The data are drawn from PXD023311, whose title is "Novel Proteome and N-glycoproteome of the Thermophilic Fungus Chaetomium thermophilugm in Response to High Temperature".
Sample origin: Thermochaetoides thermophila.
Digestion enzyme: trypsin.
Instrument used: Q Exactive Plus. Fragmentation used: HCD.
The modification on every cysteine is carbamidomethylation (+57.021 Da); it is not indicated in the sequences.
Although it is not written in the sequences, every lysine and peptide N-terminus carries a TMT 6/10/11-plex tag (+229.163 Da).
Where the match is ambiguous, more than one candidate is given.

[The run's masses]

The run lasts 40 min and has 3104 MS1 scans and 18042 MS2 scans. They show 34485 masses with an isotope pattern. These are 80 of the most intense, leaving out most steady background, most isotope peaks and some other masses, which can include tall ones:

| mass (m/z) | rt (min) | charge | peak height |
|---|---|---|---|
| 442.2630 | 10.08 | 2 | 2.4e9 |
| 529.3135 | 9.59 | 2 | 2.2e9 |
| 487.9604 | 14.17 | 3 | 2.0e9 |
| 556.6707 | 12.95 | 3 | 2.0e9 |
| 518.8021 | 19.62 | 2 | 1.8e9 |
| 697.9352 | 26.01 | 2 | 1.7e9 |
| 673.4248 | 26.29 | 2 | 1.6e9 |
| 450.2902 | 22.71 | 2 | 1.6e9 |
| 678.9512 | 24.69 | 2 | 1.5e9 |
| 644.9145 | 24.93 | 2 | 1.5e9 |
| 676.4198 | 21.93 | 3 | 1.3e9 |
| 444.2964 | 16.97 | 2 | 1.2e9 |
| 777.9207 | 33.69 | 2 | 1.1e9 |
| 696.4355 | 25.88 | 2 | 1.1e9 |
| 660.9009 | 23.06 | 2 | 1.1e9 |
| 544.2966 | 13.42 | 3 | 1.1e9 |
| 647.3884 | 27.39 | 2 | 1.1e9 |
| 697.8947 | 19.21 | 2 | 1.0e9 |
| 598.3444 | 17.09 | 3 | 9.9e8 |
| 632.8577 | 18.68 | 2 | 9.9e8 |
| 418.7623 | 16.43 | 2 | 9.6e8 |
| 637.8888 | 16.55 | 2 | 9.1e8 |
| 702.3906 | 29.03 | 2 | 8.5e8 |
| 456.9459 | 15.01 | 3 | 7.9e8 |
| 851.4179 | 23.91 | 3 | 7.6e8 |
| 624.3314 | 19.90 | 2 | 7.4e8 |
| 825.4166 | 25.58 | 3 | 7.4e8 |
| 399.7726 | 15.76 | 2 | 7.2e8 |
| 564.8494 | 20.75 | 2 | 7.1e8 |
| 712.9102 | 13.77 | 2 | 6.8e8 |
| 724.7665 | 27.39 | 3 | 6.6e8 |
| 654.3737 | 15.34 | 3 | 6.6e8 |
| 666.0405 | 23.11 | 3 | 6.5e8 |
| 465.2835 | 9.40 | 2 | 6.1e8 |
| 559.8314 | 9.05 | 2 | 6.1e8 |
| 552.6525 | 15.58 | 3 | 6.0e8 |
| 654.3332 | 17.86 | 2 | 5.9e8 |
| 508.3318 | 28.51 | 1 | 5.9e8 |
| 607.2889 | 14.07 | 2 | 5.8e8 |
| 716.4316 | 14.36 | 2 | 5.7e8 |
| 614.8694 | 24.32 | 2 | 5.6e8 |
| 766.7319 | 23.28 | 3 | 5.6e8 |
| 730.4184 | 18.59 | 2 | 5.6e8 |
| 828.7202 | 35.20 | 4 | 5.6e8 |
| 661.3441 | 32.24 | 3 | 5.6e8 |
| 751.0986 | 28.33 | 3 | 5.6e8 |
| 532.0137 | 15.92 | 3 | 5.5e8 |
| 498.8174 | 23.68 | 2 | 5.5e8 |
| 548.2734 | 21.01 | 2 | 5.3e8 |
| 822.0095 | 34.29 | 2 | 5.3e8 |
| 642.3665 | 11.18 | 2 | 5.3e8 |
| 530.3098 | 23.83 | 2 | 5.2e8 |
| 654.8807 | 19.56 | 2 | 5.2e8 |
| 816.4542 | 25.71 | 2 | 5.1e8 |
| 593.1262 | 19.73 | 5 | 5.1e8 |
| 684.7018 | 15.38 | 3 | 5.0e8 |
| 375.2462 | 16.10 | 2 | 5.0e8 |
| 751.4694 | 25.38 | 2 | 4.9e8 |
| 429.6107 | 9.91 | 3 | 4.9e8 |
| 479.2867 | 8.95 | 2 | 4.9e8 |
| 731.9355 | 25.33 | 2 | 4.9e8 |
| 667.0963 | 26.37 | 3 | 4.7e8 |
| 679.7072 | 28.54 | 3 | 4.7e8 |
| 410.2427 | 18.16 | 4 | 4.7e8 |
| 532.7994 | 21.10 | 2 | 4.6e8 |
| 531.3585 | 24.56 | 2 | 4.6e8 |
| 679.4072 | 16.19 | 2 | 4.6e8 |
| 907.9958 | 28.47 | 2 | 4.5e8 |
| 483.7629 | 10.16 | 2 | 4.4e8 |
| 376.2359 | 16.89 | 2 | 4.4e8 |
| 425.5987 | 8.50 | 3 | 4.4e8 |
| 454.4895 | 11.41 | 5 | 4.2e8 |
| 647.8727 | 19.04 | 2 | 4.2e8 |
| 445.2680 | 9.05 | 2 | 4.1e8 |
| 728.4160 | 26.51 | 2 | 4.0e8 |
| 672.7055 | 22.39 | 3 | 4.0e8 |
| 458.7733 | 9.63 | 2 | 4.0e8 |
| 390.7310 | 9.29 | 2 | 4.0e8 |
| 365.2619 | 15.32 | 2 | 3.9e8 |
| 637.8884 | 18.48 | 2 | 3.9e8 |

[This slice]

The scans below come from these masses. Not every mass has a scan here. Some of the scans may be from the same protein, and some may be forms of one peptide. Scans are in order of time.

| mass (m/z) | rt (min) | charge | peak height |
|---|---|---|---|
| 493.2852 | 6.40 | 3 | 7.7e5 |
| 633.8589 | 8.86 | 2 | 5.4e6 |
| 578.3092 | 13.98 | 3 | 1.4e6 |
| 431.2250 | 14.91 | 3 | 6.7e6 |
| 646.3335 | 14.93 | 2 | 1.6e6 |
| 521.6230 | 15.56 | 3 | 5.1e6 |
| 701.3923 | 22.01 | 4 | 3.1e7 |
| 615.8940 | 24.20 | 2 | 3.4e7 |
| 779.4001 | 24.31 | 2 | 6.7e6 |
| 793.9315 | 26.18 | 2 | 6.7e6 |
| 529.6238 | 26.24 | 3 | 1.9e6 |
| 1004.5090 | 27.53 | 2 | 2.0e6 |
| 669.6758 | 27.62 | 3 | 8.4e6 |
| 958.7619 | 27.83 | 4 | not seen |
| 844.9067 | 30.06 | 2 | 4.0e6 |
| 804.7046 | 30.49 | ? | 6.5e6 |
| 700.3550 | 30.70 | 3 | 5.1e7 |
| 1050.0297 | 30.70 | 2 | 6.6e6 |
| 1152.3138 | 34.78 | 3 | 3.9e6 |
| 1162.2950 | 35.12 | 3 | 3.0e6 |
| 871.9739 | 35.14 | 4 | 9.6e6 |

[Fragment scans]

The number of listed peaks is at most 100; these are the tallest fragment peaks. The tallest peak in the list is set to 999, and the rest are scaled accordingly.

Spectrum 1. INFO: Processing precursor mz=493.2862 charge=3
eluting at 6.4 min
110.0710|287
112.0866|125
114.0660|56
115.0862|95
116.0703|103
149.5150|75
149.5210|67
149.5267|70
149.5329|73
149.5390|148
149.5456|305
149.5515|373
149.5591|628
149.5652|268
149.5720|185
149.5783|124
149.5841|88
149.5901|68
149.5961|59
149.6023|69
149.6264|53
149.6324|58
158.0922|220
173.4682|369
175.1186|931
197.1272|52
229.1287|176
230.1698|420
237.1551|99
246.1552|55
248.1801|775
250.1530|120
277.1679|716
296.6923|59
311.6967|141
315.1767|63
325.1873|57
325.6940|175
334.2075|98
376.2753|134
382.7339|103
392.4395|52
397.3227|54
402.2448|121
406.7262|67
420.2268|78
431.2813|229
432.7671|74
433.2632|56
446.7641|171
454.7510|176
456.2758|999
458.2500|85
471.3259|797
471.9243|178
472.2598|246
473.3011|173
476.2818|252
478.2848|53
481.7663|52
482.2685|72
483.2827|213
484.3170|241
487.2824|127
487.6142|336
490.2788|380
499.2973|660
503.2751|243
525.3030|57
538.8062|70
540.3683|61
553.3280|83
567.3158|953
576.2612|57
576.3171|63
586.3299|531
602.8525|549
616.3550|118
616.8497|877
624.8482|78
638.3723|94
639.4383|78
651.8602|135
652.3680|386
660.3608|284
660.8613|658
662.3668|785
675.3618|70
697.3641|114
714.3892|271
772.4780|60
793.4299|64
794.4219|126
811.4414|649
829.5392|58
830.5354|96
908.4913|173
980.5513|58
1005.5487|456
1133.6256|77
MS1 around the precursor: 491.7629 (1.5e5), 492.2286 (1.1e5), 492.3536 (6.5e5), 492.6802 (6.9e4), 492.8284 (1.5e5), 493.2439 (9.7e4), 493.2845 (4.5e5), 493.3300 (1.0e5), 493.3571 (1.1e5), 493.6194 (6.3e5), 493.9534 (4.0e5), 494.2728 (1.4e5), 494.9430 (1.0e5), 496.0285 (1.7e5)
Best candidate: SRPPPQSPGVAR
Probability: 0.99
Source protein: Calponin-homology (CH) domain-containing protein (CTHT_0023450, G0S4T4, Chaetomium thermophilum)
Ions assigned: 112.0866: imm(R-NH3) | 158.0922: y1-NH3 | 175.1186: y1 | 229.1287: y2-NH3 | 230.1698: whole tag | 237.1551: b2²⁺ | 246.1552: y2 | 250.1530: y5²⁺ | 277.1679: b3-NH3²⁺ | 325.1873: int(PGVA) | 325.6940: b4-NH3²⁺ | 334.2075: b4²⁺ | 382.7339: b5²⁺ | 402.2448: y4 | 420.2268: int(PPPQ) | 446.7641: b6²⁺ | 454.7510: y9²⁺ | 456.2758: b2-NH3 | 473.3011: b2 | 481.7663: b7-NH3²⁺ | 482.2685: y5-NH3 | 487.2824: precursor-H2O³⁺ | 487.6142: precursor-NH3³⁺ | 490.2788: b7²⁺ | 499.2973: y5 | 503.2751: y10²⁺ | 538.8062: b8²⁺ | 553.3280: b3-NH3 | 567.3158: b9²⁺ | 586.3299: y6 | 616.8497: b10²⁺ | 652.3680: b11²⁺ | 697.3641: y7-NH3 | 714.3892: y7 | 793.4299: y8-H2O | 794.4219: y8-NH3 | 811.4414: y8 | 908.4913: y9 | 1005.5487: y10 | 1133.6256: b9

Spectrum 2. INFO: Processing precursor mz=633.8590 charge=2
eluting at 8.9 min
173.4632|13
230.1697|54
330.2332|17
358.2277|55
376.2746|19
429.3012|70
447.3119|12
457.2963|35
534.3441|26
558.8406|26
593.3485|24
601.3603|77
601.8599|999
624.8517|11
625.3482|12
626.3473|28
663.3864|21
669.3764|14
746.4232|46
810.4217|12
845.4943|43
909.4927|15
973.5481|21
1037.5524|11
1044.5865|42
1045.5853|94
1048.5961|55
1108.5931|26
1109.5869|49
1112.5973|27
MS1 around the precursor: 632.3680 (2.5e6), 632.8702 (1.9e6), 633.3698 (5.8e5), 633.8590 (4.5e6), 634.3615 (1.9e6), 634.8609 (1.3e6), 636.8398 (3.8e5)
Best candidate: QVM[+15.9949]ESAK
Probability: 0.99
Source protein: 2,3-bisphosphoglycerate-independent phosphoglycerate mutase (CTHT_0016420, G0S293, Chaetomium thermophilum)
Ions assigned: 230.1697: whole tag | 330.2332: a1 | 358.2277: b1 | 376.2746: y1 | 429.3012: a2 | 447.3119: y2 | 457.2963: b2 | 534.3441: y3 | 601.8599: precursor-CH4SO²⁺ | 624.8517: precursor-H2O²⁺ | 625.3482: precursor-NH3²⁺ | 663.3864: y4 | 669.3764: b4-CH4SO | 746.4232: y5-CH4SO | 810.4217: y5 | 845.4943: y6-CH4SO | 909.4927: y6

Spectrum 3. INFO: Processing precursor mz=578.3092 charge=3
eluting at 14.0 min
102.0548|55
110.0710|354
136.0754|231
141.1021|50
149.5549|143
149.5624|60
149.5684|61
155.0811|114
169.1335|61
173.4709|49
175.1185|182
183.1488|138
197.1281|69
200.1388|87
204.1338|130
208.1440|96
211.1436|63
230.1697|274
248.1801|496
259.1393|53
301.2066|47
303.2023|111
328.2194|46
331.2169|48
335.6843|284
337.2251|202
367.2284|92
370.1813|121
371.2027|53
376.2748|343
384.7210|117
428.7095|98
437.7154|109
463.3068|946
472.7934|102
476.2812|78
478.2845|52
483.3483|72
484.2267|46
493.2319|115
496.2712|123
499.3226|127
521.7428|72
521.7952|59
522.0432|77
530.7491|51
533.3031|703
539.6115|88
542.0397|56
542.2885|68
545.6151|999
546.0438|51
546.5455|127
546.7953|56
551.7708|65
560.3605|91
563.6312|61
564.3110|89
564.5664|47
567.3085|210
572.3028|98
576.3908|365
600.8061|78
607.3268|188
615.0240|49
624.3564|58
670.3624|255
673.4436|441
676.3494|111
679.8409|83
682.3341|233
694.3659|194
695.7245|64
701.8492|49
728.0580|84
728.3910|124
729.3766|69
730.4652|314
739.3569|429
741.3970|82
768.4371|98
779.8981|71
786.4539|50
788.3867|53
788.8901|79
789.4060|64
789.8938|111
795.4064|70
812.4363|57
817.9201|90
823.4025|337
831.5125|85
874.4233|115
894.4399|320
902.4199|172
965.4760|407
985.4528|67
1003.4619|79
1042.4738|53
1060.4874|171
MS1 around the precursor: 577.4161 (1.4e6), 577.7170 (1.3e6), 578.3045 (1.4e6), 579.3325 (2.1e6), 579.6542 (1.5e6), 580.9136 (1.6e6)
Best candidate: HEAN[+0.9840]GYTGPLSK
Probability: 0.90
Source protein: Nuclease-like protein (CTHT_0061690, G0SFD8, Chaetomium thermophilum)
Ions assigned: 102.0548: imm(E) | 110.0710: imm(H) | 136.0754: imm(Y) | 230.1697: whole tag | 328.2194: y4-H2O²⁺ | 337.2251: y4²⁺ | 367.2284: b1 | 370.1813: b5²⁺ | 376.2748: y1 | 463.3068: y2 | 493.2319: b7-H2O²⁺ | 496.2712: b2 | 521.7428: b8-H2O²⁺ | 530.7491: b8²⁺ | 567.3085: b3 | 576.3908: y3 | 673.4436: y4 | 682.3341: b4 | 730.4652: y5 | 739.3569: b5 | 831.5125: y6 | 874.4233: a6 | 902.4199: b6 | 985.4528: b7-H2O | 1003.4619: b7 | 1042.4738: b8-H2O | 1060.4874: b8

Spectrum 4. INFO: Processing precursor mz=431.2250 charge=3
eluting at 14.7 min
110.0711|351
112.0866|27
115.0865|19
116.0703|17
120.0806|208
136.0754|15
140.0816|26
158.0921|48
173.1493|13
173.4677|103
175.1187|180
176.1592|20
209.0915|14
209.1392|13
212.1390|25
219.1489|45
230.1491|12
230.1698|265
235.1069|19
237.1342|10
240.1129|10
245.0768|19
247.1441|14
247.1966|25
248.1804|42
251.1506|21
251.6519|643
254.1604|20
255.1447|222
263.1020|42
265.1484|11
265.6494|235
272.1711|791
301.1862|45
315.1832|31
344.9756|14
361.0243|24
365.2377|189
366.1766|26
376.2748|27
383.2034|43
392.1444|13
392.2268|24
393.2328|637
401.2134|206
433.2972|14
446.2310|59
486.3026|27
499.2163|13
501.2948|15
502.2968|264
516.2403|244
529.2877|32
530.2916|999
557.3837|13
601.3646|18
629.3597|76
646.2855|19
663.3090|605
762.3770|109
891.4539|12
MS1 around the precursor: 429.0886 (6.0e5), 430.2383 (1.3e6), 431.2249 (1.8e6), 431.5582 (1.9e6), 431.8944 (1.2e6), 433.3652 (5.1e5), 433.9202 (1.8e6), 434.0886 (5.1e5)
Best candidate: YHVFDEPR
Probability: 0.99
Source protein: Calcofluor white hypersensitive protein (CTHT_0020100, G0S388, Chaetomium thermophilum)
Ions assigned: 110.0711: imm(H) | 112.0866: imm(R-NH3) | 120.0806: imm(F) | 136.0754: imm(Y) | 158.0921: y1-NH3 | 175.1187: y1 | 209.1392: int(HV-CO) | 219.1489: int(VF-CO) | 230.1698: whole tag | 235.1069: int(FD-CO) | 237.1342: int(HV) | 245.0768: int(DE) | 247.1441: int(VF) | 254.1604: y2-H2O | 255.1447: y2-NH3 | 263.1020: int(FD) | 265.6494: b2²⁺ | 272.1711: y2 | 315.1832: b3²⁺ | 365.2377: a1 | 383.2034: y3-H2O | 392.1444: int(FDE) | 393.2328: b1 | 401.2134: y3 | 446.2310: b5²⁺ | 499.2163: y4-NH3 | 502.2968: a2 | 516.2403: y4 | 530.2916: b2 | 601.3646: a3 | 629.3597: b3 | 646.2855: y5-NH3 | 663.3090: y5 | 762.3770: y6 | 891.4539: b5

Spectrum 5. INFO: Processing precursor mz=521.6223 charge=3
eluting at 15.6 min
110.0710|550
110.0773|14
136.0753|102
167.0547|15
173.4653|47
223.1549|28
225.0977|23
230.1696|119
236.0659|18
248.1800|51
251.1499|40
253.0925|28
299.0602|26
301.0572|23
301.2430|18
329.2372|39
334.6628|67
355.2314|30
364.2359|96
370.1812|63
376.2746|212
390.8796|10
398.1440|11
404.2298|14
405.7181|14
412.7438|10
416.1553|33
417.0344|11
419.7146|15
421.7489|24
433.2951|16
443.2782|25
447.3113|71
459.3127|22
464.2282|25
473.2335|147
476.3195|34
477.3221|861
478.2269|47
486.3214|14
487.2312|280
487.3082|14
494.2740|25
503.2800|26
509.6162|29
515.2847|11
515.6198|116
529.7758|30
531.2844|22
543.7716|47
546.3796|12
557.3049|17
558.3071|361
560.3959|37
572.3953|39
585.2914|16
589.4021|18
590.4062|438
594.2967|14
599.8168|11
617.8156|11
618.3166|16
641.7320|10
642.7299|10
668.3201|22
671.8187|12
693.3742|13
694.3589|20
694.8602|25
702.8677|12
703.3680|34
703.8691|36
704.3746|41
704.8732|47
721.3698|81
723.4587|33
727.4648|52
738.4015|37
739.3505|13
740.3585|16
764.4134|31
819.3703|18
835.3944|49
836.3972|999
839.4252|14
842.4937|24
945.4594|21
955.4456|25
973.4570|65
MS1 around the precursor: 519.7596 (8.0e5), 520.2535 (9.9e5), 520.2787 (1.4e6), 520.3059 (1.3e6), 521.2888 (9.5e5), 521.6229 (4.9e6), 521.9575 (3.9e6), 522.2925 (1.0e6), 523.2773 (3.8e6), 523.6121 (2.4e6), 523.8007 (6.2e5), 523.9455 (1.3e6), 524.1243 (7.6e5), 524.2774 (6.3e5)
Best candidate: VNDYDHLTK
Probability: 0.99
Source protein: Nuclease-like protein (CTHT_0061690, G0SFD8, Chaetomium thermophilum)
Ions assigned: 110.0710: imm(H) | 136.0753: imm(Y) | 223.1549: int(HL-CO) | 225.0977: int(DH-CO) | 230.1696: whole tag | 251.1499: int(HL) | 253.0925: int(DH) | 301.2430: a1 | 329.2372: b1 | 355.2314: y4-H2O²⁺ | 364.2359: y4²⁺ | 376.2746: y1 | 412.7438: y5-H2O²⁺ | 416.1553: int(YDH) | 421.7489: y5²⁺ | 443.2782: b2 | 459.3127: y2-H2O | 477.3221: y2 | 478.2269: b6-H2O²⁺ | 487.2312: b6²⁺ | 494.2740: y6-H2O²⁺ | 503.2800: y6²⁺ | 515.6198: precursor-H2O³⁺ | 543.7716: b7²⁺ | 558.3071: b3 | 572.3953: y3-H2O | 585.2914: b8-H2O²⁺ | 590.4062: y3 | 594.2967: b8²⁺ | 617.8156: y8²⁺ | 618.3166: y8²⁺ 13C | 693.3742: a4 | 721.3698: b4 | 727.4648: y4 | 819.3703: b5-NH3 | 836.3972: b5 | 842.4937: y5 | 945.4594: a6 | 955.4456: b6-H2O | 973.4570: b6

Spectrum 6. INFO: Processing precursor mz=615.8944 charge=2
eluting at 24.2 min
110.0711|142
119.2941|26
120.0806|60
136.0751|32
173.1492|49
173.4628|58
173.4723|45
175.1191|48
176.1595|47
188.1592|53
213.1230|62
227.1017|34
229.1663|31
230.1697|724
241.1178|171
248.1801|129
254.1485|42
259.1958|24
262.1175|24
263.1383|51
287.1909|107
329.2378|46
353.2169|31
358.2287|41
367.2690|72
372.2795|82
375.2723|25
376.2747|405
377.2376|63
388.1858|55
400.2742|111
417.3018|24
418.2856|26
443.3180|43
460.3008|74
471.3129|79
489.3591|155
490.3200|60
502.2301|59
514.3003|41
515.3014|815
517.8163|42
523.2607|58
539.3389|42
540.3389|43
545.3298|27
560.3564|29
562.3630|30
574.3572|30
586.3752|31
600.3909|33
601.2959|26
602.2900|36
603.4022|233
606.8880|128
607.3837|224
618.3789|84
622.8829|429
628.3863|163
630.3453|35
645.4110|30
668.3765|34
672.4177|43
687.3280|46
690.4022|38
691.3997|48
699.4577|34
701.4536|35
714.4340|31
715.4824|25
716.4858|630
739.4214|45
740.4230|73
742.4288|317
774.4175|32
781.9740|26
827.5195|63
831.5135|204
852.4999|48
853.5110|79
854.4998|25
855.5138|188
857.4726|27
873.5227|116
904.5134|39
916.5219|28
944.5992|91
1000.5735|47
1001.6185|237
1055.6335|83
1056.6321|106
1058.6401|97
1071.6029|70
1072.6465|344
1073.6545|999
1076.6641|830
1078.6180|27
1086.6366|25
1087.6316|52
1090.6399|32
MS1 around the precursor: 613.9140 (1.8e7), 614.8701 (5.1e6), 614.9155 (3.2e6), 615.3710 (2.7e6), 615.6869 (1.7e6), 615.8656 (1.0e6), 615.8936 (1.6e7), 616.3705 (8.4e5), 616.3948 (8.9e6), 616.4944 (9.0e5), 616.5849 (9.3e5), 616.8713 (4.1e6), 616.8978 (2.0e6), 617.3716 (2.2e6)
Best candidate: GLDLNLK
Probability: 0.99
Source protein: Nuclease-like protein (CTHT_0061690, G0SFD8, Chaetomium thermophilum)
Ions assigned: 230.1697: whole tag | 259.1958: a1 | 287.1909: b1 | 372.2795: a2 | 376.2747: y1 | 400.2742: b2 | 489.3591: y2 | 515.3014: b3 | 586.3752: y3-NH3 | 600.3909: a4 | 603.4022: y3 | 606.8880: precursor-H2O²⁺ | 607.3837: precursor-NH3²⁺ | 628.3863: b4 | 699.4577: y4-NH3 | 714.4340: a5 | 716.4858: y4 | 742.4288: b5 | 827.5195: a6 | 831.5135: y5 | 855.5138: b6 | 944.5992: y6

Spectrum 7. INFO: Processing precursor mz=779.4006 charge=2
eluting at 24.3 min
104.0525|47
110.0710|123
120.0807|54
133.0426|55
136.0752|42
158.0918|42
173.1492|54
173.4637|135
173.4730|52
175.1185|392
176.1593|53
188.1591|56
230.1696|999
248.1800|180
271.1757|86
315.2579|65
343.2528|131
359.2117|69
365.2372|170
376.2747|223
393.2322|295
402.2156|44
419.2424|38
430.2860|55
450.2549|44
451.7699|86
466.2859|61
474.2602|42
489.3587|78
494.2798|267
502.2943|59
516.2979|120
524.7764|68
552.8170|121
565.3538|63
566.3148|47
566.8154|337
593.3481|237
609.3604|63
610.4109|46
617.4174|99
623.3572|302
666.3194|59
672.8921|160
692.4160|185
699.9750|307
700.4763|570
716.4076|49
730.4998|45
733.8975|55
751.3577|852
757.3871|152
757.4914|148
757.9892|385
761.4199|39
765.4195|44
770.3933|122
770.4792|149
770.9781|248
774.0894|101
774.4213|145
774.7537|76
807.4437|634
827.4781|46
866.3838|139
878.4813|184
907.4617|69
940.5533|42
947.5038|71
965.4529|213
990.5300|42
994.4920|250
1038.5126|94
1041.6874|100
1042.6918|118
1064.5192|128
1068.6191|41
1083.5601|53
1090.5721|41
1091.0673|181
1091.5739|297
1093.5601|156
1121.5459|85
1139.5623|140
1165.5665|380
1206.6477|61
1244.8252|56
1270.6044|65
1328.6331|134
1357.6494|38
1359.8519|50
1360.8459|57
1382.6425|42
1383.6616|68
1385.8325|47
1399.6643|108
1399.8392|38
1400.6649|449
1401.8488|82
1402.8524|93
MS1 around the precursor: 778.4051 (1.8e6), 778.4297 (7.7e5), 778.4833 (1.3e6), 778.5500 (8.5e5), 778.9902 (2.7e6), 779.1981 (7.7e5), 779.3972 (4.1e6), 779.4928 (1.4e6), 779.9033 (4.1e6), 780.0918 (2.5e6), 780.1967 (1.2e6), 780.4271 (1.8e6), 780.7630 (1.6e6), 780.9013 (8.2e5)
Best candidate: YTVVDACTMLR
Probability: 0.99
Source protein: Nuclease-like protein (CTHT_0061690, G0SFD8, Chaetomium thermophilum)
Ions assigned: 104.0525: imm(M) | 133.0426: imm(C(cam)) | 136.0752: imm(Y) | 158.0918: y1-NH3 | 175.1185: y1 | 230.1696: whole tag | 271.1757: y2-NH3 | 365.2372: a1 | 393.2322: b1 | 402.2156: y3-NH3 | 419.2424: y3 | 466.2859: a2 | 494.2798: b2 | 565.3538: a3 | 593.3481: b3 | 692.4160: b4 | 751.3577: y6 | 770.3933: precursor-H2O²⁺ | 807.4437: b5 | 866.3838: y7 | 878.4813: b6 | 965.4529: y8 | 1038.5126: b7 | 1064.5192: y9 | 1121.5459: b8-H2O | 1139.5623: b8 | 1165.5665: y10 | 1270.6044: b9
Looks chimeric with: EKGETELVSQLNTFER, 3+, precursor 780.09. Ions: 666.3194: y5 | 907.4617: y7 | 994.4920: y8 | 1093.5601: y9 | 1206.6477: y10

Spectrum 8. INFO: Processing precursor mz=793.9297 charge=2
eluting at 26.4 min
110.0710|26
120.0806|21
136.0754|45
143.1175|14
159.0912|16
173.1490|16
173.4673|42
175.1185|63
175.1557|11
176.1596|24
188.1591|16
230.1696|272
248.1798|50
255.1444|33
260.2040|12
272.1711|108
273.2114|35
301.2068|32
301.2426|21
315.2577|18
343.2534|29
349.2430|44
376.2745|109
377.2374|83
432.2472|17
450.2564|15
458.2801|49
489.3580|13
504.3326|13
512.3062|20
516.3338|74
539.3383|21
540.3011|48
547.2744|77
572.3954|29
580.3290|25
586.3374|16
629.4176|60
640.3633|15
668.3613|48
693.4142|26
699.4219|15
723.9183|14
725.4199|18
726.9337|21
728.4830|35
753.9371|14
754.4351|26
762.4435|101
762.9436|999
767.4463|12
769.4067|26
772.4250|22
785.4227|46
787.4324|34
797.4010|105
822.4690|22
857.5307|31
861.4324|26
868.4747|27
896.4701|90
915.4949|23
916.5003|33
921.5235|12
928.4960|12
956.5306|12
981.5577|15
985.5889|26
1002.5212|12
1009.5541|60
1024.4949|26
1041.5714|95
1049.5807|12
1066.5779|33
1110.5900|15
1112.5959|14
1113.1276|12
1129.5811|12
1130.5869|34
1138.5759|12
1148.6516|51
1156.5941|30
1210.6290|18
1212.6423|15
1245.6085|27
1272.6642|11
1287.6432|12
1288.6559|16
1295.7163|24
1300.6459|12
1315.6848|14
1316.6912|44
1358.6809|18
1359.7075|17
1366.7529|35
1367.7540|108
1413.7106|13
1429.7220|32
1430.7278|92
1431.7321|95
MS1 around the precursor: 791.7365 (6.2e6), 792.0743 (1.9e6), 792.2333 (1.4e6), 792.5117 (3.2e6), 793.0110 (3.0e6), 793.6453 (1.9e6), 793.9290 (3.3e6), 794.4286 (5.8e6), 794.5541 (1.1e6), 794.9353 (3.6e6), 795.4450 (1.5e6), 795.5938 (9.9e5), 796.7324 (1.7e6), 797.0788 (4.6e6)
Best candidate: LDQLSELTGEPR
Probability: 0.90
Source protein: Putative vesicle transport V-snare protein (CTHT_0060490, G0SF19, Chaetomium thermophilum)
Ions assigned: 175.1185: y1 | 230.1696: whole tag | 255.1444: y2-NH3 | 272.1711: y2 | 315.2577: a1 | 343.2534: b1 | 458.2801: b2 | 586.3374: b3 | 699.4219: b4 | 785.4227: precursor-NH3²⁺ | 915.4949: b6 | 1112.5959: b8-NH3 | 1129.5811: y10 | 1315.6848: b10

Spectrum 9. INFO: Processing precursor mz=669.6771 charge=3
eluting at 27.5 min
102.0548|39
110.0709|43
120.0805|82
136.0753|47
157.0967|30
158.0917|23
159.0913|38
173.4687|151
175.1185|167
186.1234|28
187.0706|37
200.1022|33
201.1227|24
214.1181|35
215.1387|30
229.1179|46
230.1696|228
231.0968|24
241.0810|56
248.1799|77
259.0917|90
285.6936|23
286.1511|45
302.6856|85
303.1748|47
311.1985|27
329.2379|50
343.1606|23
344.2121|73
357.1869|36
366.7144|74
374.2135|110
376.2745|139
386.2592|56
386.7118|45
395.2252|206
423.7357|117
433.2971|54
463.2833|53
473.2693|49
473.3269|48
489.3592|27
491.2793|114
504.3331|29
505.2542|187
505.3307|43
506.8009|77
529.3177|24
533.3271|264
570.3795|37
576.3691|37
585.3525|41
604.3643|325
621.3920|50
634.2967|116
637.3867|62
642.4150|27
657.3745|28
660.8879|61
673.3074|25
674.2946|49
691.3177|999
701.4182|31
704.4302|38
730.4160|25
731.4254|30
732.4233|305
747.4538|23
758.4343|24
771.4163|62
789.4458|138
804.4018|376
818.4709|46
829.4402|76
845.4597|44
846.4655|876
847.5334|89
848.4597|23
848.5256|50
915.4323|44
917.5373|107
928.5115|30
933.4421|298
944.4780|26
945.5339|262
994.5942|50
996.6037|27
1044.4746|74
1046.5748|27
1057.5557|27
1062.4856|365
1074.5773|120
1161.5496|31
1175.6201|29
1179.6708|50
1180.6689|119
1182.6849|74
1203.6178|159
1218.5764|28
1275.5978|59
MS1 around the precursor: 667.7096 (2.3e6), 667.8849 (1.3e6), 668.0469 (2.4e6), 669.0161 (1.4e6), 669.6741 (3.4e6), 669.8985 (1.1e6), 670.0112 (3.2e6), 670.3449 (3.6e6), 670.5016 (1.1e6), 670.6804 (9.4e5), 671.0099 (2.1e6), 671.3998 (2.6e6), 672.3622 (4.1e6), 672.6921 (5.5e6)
Best candidate: VGFAQGGVEELGEMAQR
Probability: 0.99
Source protein: RING-type E3 ubiquitin transferase (CTHT_0068020, G0SGY6, Chaetomium thermophilum)
Ions assigned: 102.0548: imm(E) | 120.0805: imm(F) | 157.0967: int(GV) | 158.0917: y1-NH3 | 175.1185: y1 | 187.0706: int(GE) | 200.1022: int(AQ) | 201.1227: int(VE-CO) | 214.1181: int(GGV) | 229.1179: int(VE) | 230.1696: whole tag | 231.0968: int(EE-CO) | 241.0810: int(EE-H2O) | 259.0917: int(EE) | 286.1511: y2-NH3 | 303.1748: y2 | 329.2379: b1 | 343.1606: int(GGVE) | 357.1869: y3-NH3 | 374.2135: y3 | 386.2592: b2 | 505.2542: y4 | 505.3307: a3 | 533.3271: b3 | 576.3691: a4 | 604.3643: b4 | 634.2967: y5 | 673.3074: y6-H2O | 674.2946: y6-NH3 | 691.3177: y6 | 704.4302: a5 | 732.4233: b5 | 789.4458: b6 | 804.4018: y7 | 818.4709: a7 | 829.4402: b7-NH3 | 846.4655: b7 | 915.4323: y8-H2O | 917.5373: a8 | 928.5115: b8-NH3 | 933.4421: y8 | 945.5339: b8 | 1044.4746: y9-H2O | 1046.5748: a9 | 1057.5557: b9-NH3 | 1062.4856: y9 | 1074.5773: b9 | 1161.5496: y10 | 1175.6201: a10 | 1203.6178: b10 | 1218.5764: y11 | 1275.5978: y12

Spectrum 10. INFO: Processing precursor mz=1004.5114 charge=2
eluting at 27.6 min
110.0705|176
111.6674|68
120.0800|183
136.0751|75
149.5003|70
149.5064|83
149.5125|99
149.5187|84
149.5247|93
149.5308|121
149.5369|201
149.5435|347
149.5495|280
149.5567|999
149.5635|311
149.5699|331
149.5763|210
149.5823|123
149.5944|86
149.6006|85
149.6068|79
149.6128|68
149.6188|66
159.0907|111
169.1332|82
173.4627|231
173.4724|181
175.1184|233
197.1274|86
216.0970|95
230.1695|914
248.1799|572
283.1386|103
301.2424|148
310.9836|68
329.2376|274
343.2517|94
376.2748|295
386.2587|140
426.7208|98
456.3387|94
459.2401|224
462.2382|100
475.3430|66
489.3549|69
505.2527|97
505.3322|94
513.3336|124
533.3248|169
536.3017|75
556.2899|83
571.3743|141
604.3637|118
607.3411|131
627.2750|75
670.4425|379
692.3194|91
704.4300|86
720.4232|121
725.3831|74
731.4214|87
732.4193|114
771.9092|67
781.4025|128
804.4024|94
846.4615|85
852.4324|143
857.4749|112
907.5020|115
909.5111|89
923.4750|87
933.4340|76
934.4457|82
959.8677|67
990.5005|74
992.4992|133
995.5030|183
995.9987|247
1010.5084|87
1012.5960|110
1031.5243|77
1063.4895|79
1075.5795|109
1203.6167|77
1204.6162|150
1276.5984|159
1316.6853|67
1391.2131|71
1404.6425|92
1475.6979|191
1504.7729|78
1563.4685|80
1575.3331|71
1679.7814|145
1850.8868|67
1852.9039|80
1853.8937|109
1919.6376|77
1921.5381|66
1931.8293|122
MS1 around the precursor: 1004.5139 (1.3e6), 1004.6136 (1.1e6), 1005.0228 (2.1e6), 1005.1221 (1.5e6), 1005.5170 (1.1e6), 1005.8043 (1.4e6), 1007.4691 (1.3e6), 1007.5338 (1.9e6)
Best candidate: VGFAQGGVEELGEMAQR via the M+1 peak
Probability: 0.90
Source protein: RING-type E3 ubiquitin transferase (CTHT_0068020, G0SGY6, Chaetomium thermophilum)
Ions assigned: 120.0800: imm(F) | 175.1184: y1 | 230.1695: whole tag | 301.2424: a1 | 329.2376: b1 | 386.2587: b2 | 505.2527: y4 | 505.3322: a3 | 533.3248: b3 | 604.3637: b4 | 704.4300: a5 | 732.4193: b5 | 804.4024: y7 | 846.4615: b7 | 933.4340: y8 | 934.4457: y8 13C | 995.5030: precursor-NH3²⁺ | 995.9987: precursor-NH3²⁺ 13C | 1203.6167: b10 | 1204.6162: b10 13C | 1316.6853: b11

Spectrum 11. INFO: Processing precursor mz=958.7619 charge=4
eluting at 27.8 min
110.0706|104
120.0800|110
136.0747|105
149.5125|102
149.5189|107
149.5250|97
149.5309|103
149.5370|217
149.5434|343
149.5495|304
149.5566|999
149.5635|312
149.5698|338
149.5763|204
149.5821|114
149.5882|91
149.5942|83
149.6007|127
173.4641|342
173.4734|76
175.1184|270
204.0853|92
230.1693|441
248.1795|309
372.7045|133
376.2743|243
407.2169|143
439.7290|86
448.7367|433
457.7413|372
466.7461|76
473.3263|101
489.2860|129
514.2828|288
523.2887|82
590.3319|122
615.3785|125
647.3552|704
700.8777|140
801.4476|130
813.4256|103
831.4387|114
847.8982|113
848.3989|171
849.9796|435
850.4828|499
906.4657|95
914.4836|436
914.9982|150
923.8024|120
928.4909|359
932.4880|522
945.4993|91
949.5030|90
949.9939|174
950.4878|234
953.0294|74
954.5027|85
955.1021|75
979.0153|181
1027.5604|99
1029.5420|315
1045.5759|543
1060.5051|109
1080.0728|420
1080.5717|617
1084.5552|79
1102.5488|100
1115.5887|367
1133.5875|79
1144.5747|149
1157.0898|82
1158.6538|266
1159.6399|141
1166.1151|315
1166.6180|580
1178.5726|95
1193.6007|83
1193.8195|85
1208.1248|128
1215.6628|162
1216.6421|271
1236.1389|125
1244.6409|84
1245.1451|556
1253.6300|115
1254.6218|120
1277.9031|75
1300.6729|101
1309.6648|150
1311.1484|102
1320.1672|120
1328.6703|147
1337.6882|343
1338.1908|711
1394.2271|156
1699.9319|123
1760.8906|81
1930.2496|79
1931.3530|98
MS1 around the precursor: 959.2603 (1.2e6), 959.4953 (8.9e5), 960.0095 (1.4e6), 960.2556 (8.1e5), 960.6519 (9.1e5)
Best candidate: TASTGPSTLLGQGTTATTEEPTKNDLGEVLLDR
Probability: 0.99
Source protein: DMAP1-binding domain-containing protein (CTHT_0022200, G0S415, Chaetomium thermophilum)
Ions assigned: 175.1184: y1 | 230.1693: whole tag | 489.2860: b3 | 590.3319: b4 | 615.3785: y5 | 647.3552: b5 | 801.4476: y7 | 813.4256: b7-H2O | 831.4387: b7 | 849.9796: y13²⁺ | 850.4828: y13²⁺ 13C | 914.4836: b8-H2O | 932.4880: b8 | 954.5027: precursor-NH3⁴⁺ | 979.0153: y15²⁺ | 1027.5604: b9-H2O | 1029.5420: y9 | 1045.5759: b9 | 1080.0728: y17²⁺ | 1080.5717: y17²⁺ 13C | 1115.5887: y18²⁺ | 1158.6538: b10 | 1166.1151: y19²⁺ | 1166.6180: y19²⁺ 13C | 1208.1248: y20-NH3²⁺ | 1215.6628: b11 | 1216.6421: y20²⁺ | 1236.1389: y21-H2O²⁺ | 1245.1451: y21²⁺ | 1300.6729: y22-NH3²⁺ | 1328.6703: y23-H2O²⁺ | 1337.6882: y23²⁺ | 1338.1908: y23²⁺ 13C | 1394.2271: y24²⁺

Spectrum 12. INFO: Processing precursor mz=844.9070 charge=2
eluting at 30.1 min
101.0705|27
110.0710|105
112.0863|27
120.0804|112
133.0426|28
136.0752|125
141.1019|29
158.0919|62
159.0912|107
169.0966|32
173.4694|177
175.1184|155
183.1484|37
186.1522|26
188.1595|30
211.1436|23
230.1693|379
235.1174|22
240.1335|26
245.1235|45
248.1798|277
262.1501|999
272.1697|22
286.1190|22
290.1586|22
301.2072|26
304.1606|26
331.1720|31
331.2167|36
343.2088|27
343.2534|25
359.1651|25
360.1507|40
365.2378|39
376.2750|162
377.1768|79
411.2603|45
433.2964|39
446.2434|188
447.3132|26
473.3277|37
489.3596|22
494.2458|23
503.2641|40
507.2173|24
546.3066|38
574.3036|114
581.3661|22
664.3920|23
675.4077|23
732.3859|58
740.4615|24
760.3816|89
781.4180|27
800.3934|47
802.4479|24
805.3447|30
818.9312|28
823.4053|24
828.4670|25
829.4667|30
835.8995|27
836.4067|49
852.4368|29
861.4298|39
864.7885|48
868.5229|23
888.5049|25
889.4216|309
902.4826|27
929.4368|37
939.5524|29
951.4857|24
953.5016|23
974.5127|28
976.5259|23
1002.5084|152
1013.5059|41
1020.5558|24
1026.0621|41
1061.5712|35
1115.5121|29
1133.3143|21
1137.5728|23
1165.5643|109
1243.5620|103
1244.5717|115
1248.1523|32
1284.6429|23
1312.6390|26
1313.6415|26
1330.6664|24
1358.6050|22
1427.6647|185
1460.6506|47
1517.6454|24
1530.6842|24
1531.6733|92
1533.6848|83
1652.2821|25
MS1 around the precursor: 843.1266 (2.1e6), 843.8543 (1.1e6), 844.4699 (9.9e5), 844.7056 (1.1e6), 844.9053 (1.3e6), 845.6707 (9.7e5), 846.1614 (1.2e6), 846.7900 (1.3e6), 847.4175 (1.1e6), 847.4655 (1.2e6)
Best candidate: TDGAWELYFN[+0.9840]SR
Probability: 0.99
Source protein: Nuclease-like protein (CTHT_0061690, G0SFD8, Chaetomium thermophilum)
Ions assigned: 112.0863: imm(R-NH3) | 120.0804: imm(F) | 136.0752: imm(Y) | 158.0919: y1-NH3 | 159.0912: imm(W) | 175.1184: y1 | 230.1693: whole tag | 245.1235: y2-NH3 | 262.1501: y2 | 331.2167: b1 | 359.1651: y3-H2O | 360.1507: y3-NH3 | 377.1768: y3 | 446.2434: b2 | 503.2641: b3 | 507.2173: y4-NH3 | 546.3066: a4 | 574.3036: b4 | 732.3859: a5 | 760.3816: b5 | 800.3934: y6 | 835.8995: precursor-H2O²⁺ | 836.4067: precursor-H2O²⁺ 13C | 861.4298: a6 | 889.4216: b6 | 929.4368: y7 | 974.5127: a7 | 1002.5084: b7 | 1115.5121: y8 | 1137.5728: a8 | 1165.5643: b8 | 1243.5620: y10 | 1244.5717: y10 13C | 1284.6429: a9 | 1312.6390: b9 | 1313.6415: b9 13C | 1358.6050: y11 | 1427.6647: b10

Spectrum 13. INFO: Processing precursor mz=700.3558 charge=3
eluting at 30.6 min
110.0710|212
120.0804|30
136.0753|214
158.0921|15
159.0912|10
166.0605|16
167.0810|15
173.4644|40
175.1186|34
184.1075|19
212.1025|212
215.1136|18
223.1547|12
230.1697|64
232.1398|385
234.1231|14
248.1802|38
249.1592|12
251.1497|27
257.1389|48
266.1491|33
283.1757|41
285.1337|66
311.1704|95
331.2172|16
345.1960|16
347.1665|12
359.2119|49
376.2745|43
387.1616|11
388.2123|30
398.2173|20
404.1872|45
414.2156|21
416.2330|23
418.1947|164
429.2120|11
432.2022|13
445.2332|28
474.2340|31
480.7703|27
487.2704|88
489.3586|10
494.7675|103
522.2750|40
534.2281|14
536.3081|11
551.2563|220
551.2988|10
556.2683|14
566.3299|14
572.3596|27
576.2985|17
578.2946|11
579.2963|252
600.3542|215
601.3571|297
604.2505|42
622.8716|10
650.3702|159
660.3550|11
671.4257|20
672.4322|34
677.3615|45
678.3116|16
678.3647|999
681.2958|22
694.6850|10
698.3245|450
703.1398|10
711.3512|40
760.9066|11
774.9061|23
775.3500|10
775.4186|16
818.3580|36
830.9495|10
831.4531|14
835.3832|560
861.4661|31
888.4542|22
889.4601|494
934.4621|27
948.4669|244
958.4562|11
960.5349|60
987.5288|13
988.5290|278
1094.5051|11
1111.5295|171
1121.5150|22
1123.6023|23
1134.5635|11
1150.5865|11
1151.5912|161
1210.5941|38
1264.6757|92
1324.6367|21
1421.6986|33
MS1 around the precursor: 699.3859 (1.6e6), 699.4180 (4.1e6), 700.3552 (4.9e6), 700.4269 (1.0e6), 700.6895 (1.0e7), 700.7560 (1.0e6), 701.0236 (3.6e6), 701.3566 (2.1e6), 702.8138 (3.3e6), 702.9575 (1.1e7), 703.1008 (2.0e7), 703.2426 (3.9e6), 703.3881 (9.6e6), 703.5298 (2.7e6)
Best candidate: EYGVPNVYIHFFGDGR
Probability: 0.99
Source protein: 2,3-bisphosphoglycerate-independent phosphoglycerate mutase (CTHT_0016420, G0S293, Chaetomium thermophilum)
Ions assigned: 110.0710: imm(H) | 120.0804: imm(F) | 136.0753: imm(Y) | 158.0921: y1-NH3 | 175.1186: y1 | 184.1075: int(PN-CO) | 212.1025: int(PN) | 215.1136: y2-NH3 | 223.1547: int(IH-CO) | 230.1697: whole tag | 232.1398: y2 | 251.1497: int(IH) | 257.1389: int(HF-CO) | 285.1337: int(HF) | 311.1704: int(VPN) | 331.2172: a1 | 347.1665: y3 | 359.2119: b1 | 387.1616: y4-NH3 | 398.2173: int(IHF) | 404.1872: y4 | 414.2156: int(YIH) | 418.1947: y7²⁺ | 432.2022: int(HFF) | 474.2340: int(PNVY) | 522.2750: b2 | 534.2281: y5-NH3 | 551.2563: y5 | 551.2988: a3 | 556.2683: y9²⁺ | 579.2963: b3 | 650.3702: a4 | 660.3550: b4-H2O | 678.3647: b4 | 681.2958: y6-NH3 | 694.6850: precursor-NH3³⁺ | 698.3245: y6 | 711.3512: y12²⁺ | 774.9061: b11²⁺ | 775.4186: b5 | 818.3580: y7-NH3 | 835.3832: y7 | 861.4661: a6 | 889.4601: b6 | 934.4621: b14²⁺ | 948.4669: y8 | 960.5349: a7 | 988.5290: b7 | 1094.5051: y9-NH3 | 1111.5295: y9 | 1123.6023: a8 | 1134.5635: b8-NH3 | 1151.5912: b8 | 1210.5941: y10 | 1264.6757: b9 | 1324.6367: y11 | 1421.6986: y12

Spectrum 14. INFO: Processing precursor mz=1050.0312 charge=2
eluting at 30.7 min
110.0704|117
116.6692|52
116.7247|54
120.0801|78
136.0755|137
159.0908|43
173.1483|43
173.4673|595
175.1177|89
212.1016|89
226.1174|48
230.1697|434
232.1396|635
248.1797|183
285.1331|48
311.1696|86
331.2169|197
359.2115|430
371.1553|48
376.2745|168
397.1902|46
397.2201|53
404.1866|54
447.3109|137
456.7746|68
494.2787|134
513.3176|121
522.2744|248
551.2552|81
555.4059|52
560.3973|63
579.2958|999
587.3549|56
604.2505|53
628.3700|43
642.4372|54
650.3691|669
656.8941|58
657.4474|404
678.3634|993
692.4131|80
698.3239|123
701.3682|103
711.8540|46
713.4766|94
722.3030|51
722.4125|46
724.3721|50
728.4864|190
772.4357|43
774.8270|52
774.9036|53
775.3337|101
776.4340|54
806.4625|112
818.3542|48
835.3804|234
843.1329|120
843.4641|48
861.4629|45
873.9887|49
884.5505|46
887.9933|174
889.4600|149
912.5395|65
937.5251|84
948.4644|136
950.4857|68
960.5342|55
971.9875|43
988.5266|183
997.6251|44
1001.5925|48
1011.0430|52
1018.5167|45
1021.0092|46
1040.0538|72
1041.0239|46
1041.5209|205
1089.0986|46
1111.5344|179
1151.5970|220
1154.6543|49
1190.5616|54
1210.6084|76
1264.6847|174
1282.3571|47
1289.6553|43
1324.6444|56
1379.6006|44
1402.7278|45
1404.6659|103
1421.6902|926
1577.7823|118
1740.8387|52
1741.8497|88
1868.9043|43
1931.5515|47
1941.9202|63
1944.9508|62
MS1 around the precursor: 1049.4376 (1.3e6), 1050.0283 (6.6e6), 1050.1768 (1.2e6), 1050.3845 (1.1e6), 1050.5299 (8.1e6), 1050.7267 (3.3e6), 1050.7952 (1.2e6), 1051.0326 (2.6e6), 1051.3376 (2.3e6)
Same neutral mass as scan 13, at another charge and at about the same time. Shared peaks include scan 13's y4, y5, y6, y7, y8, y9, y11 and y12.
Best candidate: EYGVPNVYIHFFGDGR
Probability: 0.99
Source protein: 2,3-bisphosphoglycerate-independent phosphoglycerate mutase (CTHT_0016420, G0S293, Chaetomium thermophilum)
Ions assigned: 110.0704: imm(H) | 120.0801: imm(F) | 136.0755: imm(Y) | 175.1177: y1 | 212.1016: int(PN) | 230.1697: whole tag | 232.1396: y2 | 285.1331: int(HF) | 311.1696: int(VPN) | 331.2169: a1 | 359.2115: b1 | 404.1866: y4 | 494.2787: a2 | 522.2744: b2 | 551.2552: y5 | 579.2958: b3 | 650.3691: a4 | 678.3634: b4 | 698.3239: y6 | 701.3682: b10²⁺ | 724.3721: int(PNVYIH) | 774.9036: b11²⁺ | 818.3542: y7-NH3 | 835.3804: y7 | 861.4629: a6 | 889.4600: b6 | 948.4644: y8 | 960.5342: a7 | 988.5266: b7 | 1041.0239: precursor-H2O²⁺ | 1041.5209: precursor-NH3²⁺ | 1111.5344: y9 | 1151.5970: b8 | 1264.6847: b9 | 1324.6444: y11 | 1404.6659: y12-NH3 | 1421.6902: y12 | 1577.7823: y14 | 1740.8387: y15 | 1741.8497: y15 13C

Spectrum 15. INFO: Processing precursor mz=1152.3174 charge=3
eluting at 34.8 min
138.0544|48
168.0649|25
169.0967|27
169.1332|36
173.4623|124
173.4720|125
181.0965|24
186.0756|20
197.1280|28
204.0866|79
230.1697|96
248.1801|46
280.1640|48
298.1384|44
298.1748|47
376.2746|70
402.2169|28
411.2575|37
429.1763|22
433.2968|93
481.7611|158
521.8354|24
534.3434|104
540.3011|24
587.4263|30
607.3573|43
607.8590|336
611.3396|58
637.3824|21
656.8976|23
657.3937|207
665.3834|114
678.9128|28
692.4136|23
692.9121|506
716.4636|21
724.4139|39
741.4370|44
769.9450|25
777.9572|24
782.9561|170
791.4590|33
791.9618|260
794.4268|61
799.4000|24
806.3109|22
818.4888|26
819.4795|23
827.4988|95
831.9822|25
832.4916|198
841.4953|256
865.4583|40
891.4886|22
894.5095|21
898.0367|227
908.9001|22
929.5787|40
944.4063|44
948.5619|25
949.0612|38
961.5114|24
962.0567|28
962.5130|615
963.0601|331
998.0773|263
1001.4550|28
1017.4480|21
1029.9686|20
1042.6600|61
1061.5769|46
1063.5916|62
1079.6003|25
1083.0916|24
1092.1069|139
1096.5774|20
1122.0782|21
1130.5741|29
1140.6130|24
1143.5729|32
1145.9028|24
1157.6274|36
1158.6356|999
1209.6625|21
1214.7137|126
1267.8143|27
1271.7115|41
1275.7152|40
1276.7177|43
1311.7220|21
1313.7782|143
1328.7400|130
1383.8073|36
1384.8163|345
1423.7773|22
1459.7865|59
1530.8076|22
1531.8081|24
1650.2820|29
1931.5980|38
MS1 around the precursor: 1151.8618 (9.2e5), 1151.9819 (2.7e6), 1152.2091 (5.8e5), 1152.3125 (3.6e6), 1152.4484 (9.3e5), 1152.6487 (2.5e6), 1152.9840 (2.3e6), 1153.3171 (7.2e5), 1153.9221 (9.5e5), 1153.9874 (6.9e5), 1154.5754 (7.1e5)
Best candidate: KEGGVLGDVAPTVLEAMGLPVPAEMTGK via the M+1 peak
Probability: 0.99
Source protein: 2,3-bisphosphoglycerate-independent phosphoglycerate mutase (CTHT_0016420, G0S293, Chaetomium thermophilum)
Ions assigned: 169.0967: int(AP) | 169.1332: int(PV-CO) | 197.1280: int(PV) | 230.1697: whole tag | 280.1640: int(PTV-H2O) | 298.1384: int(PAE) | 298.1748: int(PTV) | 376.2746: y1 | 411.2575: int(PTVL) | 429.1763: int(PAEM) | 433.2968: y2 | 481.7611: y7²⁺ | 521.8354: b6²⁺ | 534.3434: y3 | 540.3011: int(PTVLE) | 587.4263: b1 | 607.8590: b8²⁺ | 611.3396: int(PTVLEA) | 657.3937: b9²⁺ | 665.3834: y4 | 692.9121: b10²⁺ | 716.4636: b2 | 741.4370: b11²⁺ | 782.9561: b12-H2O²⁺ | 791.9618: b12²⁺ | 794.4268: y5 | 832.4916: b13-H2O²⁺ | 841.4953: b13²⁺ | 865.4583: y6 | 898.0367: b14²⁺ | 929.5787: b5 | 962.5130: y7 | 998.0773: b16²⁺ | 1042.6600: b6 | 1061.5769: y8 | 1063.5916: b17²⁺ | 1092.1069: b18²⁺ | 1158.6356: y9 | 1214.7137: b8 | 1271.7115: y10 | 1311.7220: y11-NH3 | 1313.7782: b9 | 1328.7400: y11 | 1384.8163: b10 | 1459.7865: y12 | 1530.8076: y13 | 1531.8081: y13 13C

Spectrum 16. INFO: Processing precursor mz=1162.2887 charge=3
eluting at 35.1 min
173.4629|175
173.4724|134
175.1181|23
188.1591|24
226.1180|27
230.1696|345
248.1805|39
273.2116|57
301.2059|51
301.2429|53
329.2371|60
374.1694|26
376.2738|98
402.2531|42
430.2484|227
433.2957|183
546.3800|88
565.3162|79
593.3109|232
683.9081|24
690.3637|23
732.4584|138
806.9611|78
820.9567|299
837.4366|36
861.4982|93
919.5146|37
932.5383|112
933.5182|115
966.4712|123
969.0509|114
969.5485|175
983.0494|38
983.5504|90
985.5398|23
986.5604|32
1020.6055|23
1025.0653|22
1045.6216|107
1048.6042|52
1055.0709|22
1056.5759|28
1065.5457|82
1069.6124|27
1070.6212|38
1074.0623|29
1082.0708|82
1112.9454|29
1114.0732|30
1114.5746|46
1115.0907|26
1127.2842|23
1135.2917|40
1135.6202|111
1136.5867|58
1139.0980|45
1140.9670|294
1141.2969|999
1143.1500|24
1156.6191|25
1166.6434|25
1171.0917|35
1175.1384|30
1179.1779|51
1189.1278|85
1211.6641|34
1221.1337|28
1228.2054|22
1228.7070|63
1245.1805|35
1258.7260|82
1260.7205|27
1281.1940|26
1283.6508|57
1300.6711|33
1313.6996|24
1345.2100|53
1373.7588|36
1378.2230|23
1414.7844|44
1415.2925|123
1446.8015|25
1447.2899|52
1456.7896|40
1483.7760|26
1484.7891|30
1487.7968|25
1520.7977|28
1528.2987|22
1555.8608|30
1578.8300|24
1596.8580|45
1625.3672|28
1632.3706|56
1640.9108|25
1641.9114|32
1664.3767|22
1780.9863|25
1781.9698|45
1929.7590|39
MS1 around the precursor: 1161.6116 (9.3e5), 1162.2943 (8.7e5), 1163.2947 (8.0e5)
Best candidate: AEYPFEVAFKPQVM[+15.9949]DNVLAEWLGK
Probability: 0.90
Source protein: 2,3-bisphosphoglycerate-independent phosphoglycerate mutase (CTHT_0016420, G0S293, Chaetomium thermophilum)
Ions assigned: 230.1696: whole tag | 273.2116: a1 | 301.2059: b1 | 374.1694: int(PFE) | 376.2738: y1 | 402.2531: a2 | 430.2484: b2 | 433.2957: y2 | 546.3800: y3 | 565.3162: a3 | 593.3109: b3 | 690.3637: b4 | 732.4584: y4 | 820.9567: b10²⁺ | 837.4366: b5 | 861.4982: y5 | 932.5383: y6 | 933.5182: b12²⁺ | 966.4712: b6 | 983.0494: b13²⁺ | 1045.6216: y7 | 1056.5759: b14²⁺ | 1065.5457: b7 | 1114.0732: b15²⁺ | 1114.5746: b15²⁺ 13C | 1136.5867: b8 | 1140.9670: precursor-CH4SO³⁺ | 1141.2969: precursor-CH4SO³⁺ 13C | 1143.1500: y16-CH4SO²⁺ | 1156.6191: precursor-NH3³⁺ | 1166.6434: y16-NH3²⁺ | 1171.0917: b16²⁺ | 1175.1384: y16²⁺ | 1258.7260: y9 | 1283.6508: b9 | 1373.7588: y10 | 1414.7844: y21-CH4SO²⁺ | 1415.2925: y21-CH4SO²⁺ 13C | 1446.8015: y21²⁺ | 1456.7896: y11-CH4SO | 1520.7977: y11 | 1528.2987: y22²⁺ | 1555.8608: y12-CH4SO | 1640.9108: b10 | 1641.9114: b10 13C

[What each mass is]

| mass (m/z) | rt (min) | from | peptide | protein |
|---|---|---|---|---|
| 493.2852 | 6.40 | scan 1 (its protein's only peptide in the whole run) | SRPPPQSPGVAR | Calponin-homology (CH) domain-containing protein (G0S4T4) (rests on one peptide) |
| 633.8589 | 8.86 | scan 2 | QVM[+15.9949]ESAK | 2,3-bisphosphoglycerate-independent phosphoglycerate mutase (G0S293) |
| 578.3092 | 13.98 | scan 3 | HEAN[+0.9840]GYTGPLSK | Nuclease-like protein (G0SFD8) |
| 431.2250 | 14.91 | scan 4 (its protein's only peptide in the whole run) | YHVFDEPR | Calcofluor white hypersensitive protein (G0S388) (rests on one peptide) |
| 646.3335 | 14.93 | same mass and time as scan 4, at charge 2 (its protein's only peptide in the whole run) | YHVFDEPR | Calcofluor white hypersensitive protein (G0S388) (rests on one peptide) |
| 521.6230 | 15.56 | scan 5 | VNDYDHLTK | Nuclease-like protein (G0SFD8) |
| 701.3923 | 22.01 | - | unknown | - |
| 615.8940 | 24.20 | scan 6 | GLDLNLK | Nuclease-like protein (G0SFD8) |
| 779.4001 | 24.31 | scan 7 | YTVVDACTMLR | Nuclease-like protein (G0SFD8) |
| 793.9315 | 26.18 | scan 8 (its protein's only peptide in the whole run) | LDQLSELTGEPR | Putative vesicle transport V-snare protein (G0SF19) (rests on one peptide) |
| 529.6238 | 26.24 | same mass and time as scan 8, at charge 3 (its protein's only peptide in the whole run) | LDQLSELTGEPR | Putative vesicle transport V-snare protein (G0SF19) (rests on one peptide) |
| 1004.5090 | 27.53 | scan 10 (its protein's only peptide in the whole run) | VGFAQGGVEELGEMAQR via the M+1 peak | RING-type E3 ubiquitin transferase (G0SGY6) (rests on one peptide) |
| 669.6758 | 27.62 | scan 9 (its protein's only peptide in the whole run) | VGFAQGGVEELGEMAQR | RING-type E3 ubiquitin transferase (G0SGY6) (rests on one peptide) |
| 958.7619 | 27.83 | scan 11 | TASTGPSTLLGQGTTATTEEPTKNDLGEVLLDR | DMAP1-binding domain-containing protein (G0S415) |
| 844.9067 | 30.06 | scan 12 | TDGAWELYFN[+0.9840]SR | Nuclease-like protein (G0SFD8) |
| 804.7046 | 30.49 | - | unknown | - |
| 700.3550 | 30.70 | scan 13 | EYGVPNVYIHFFGDGR | 2,3-bisphosphoglycerate-independent phosphoglycerate mutase (G0S293) |
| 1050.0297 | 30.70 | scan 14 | EYGVPNVYIHFFGDGR | 2,3-bisphosphoglycerate-independent phosphoglycerate mutase (G0S293) |
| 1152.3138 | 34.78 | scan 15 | KEGGVLGDVAPTVLEAMGLPVPAEMTGK via the M+1 peak | 2,3-bisphosphoglycerate-independent phosphoglycerate mutase (G0S293) |
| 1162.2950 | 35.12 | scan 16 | AEYPFEVAFKPQVM[+15.9949]DNVLAEWLGK | 2,3-bisphosphoglycerate-independent phosphoglycerate mutase (G0S293) |
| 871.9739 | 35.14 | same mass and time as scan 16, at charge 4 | AEYPFEVAFKPQVM[+15.9949]DNVLAEWLGK | 2,3-bisphosphoglycerate-independent phosphoglycerate mutase (G0S293) |

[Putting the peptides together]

- Scans 2, 13, 14, 15 and 16: 4 peptides of 2,3-bisphosphoglycerate-independent phosphoglycerate mutase (CTHT_0016420, G0S293, Chaetomium thermophilum). These scans cover residues 104-110, 143-158, 299-322 and 486-513 of its 519 residues.
- Scans 3, 5, 6, 7 and 12: 5 peptides of Nuclease-like protein (CTHT_0061690, G0SFD8, Chaetomium thermophilum). These scans cover residues 98-116, 250-260, 309-317 and 584-595 of its 733 residues.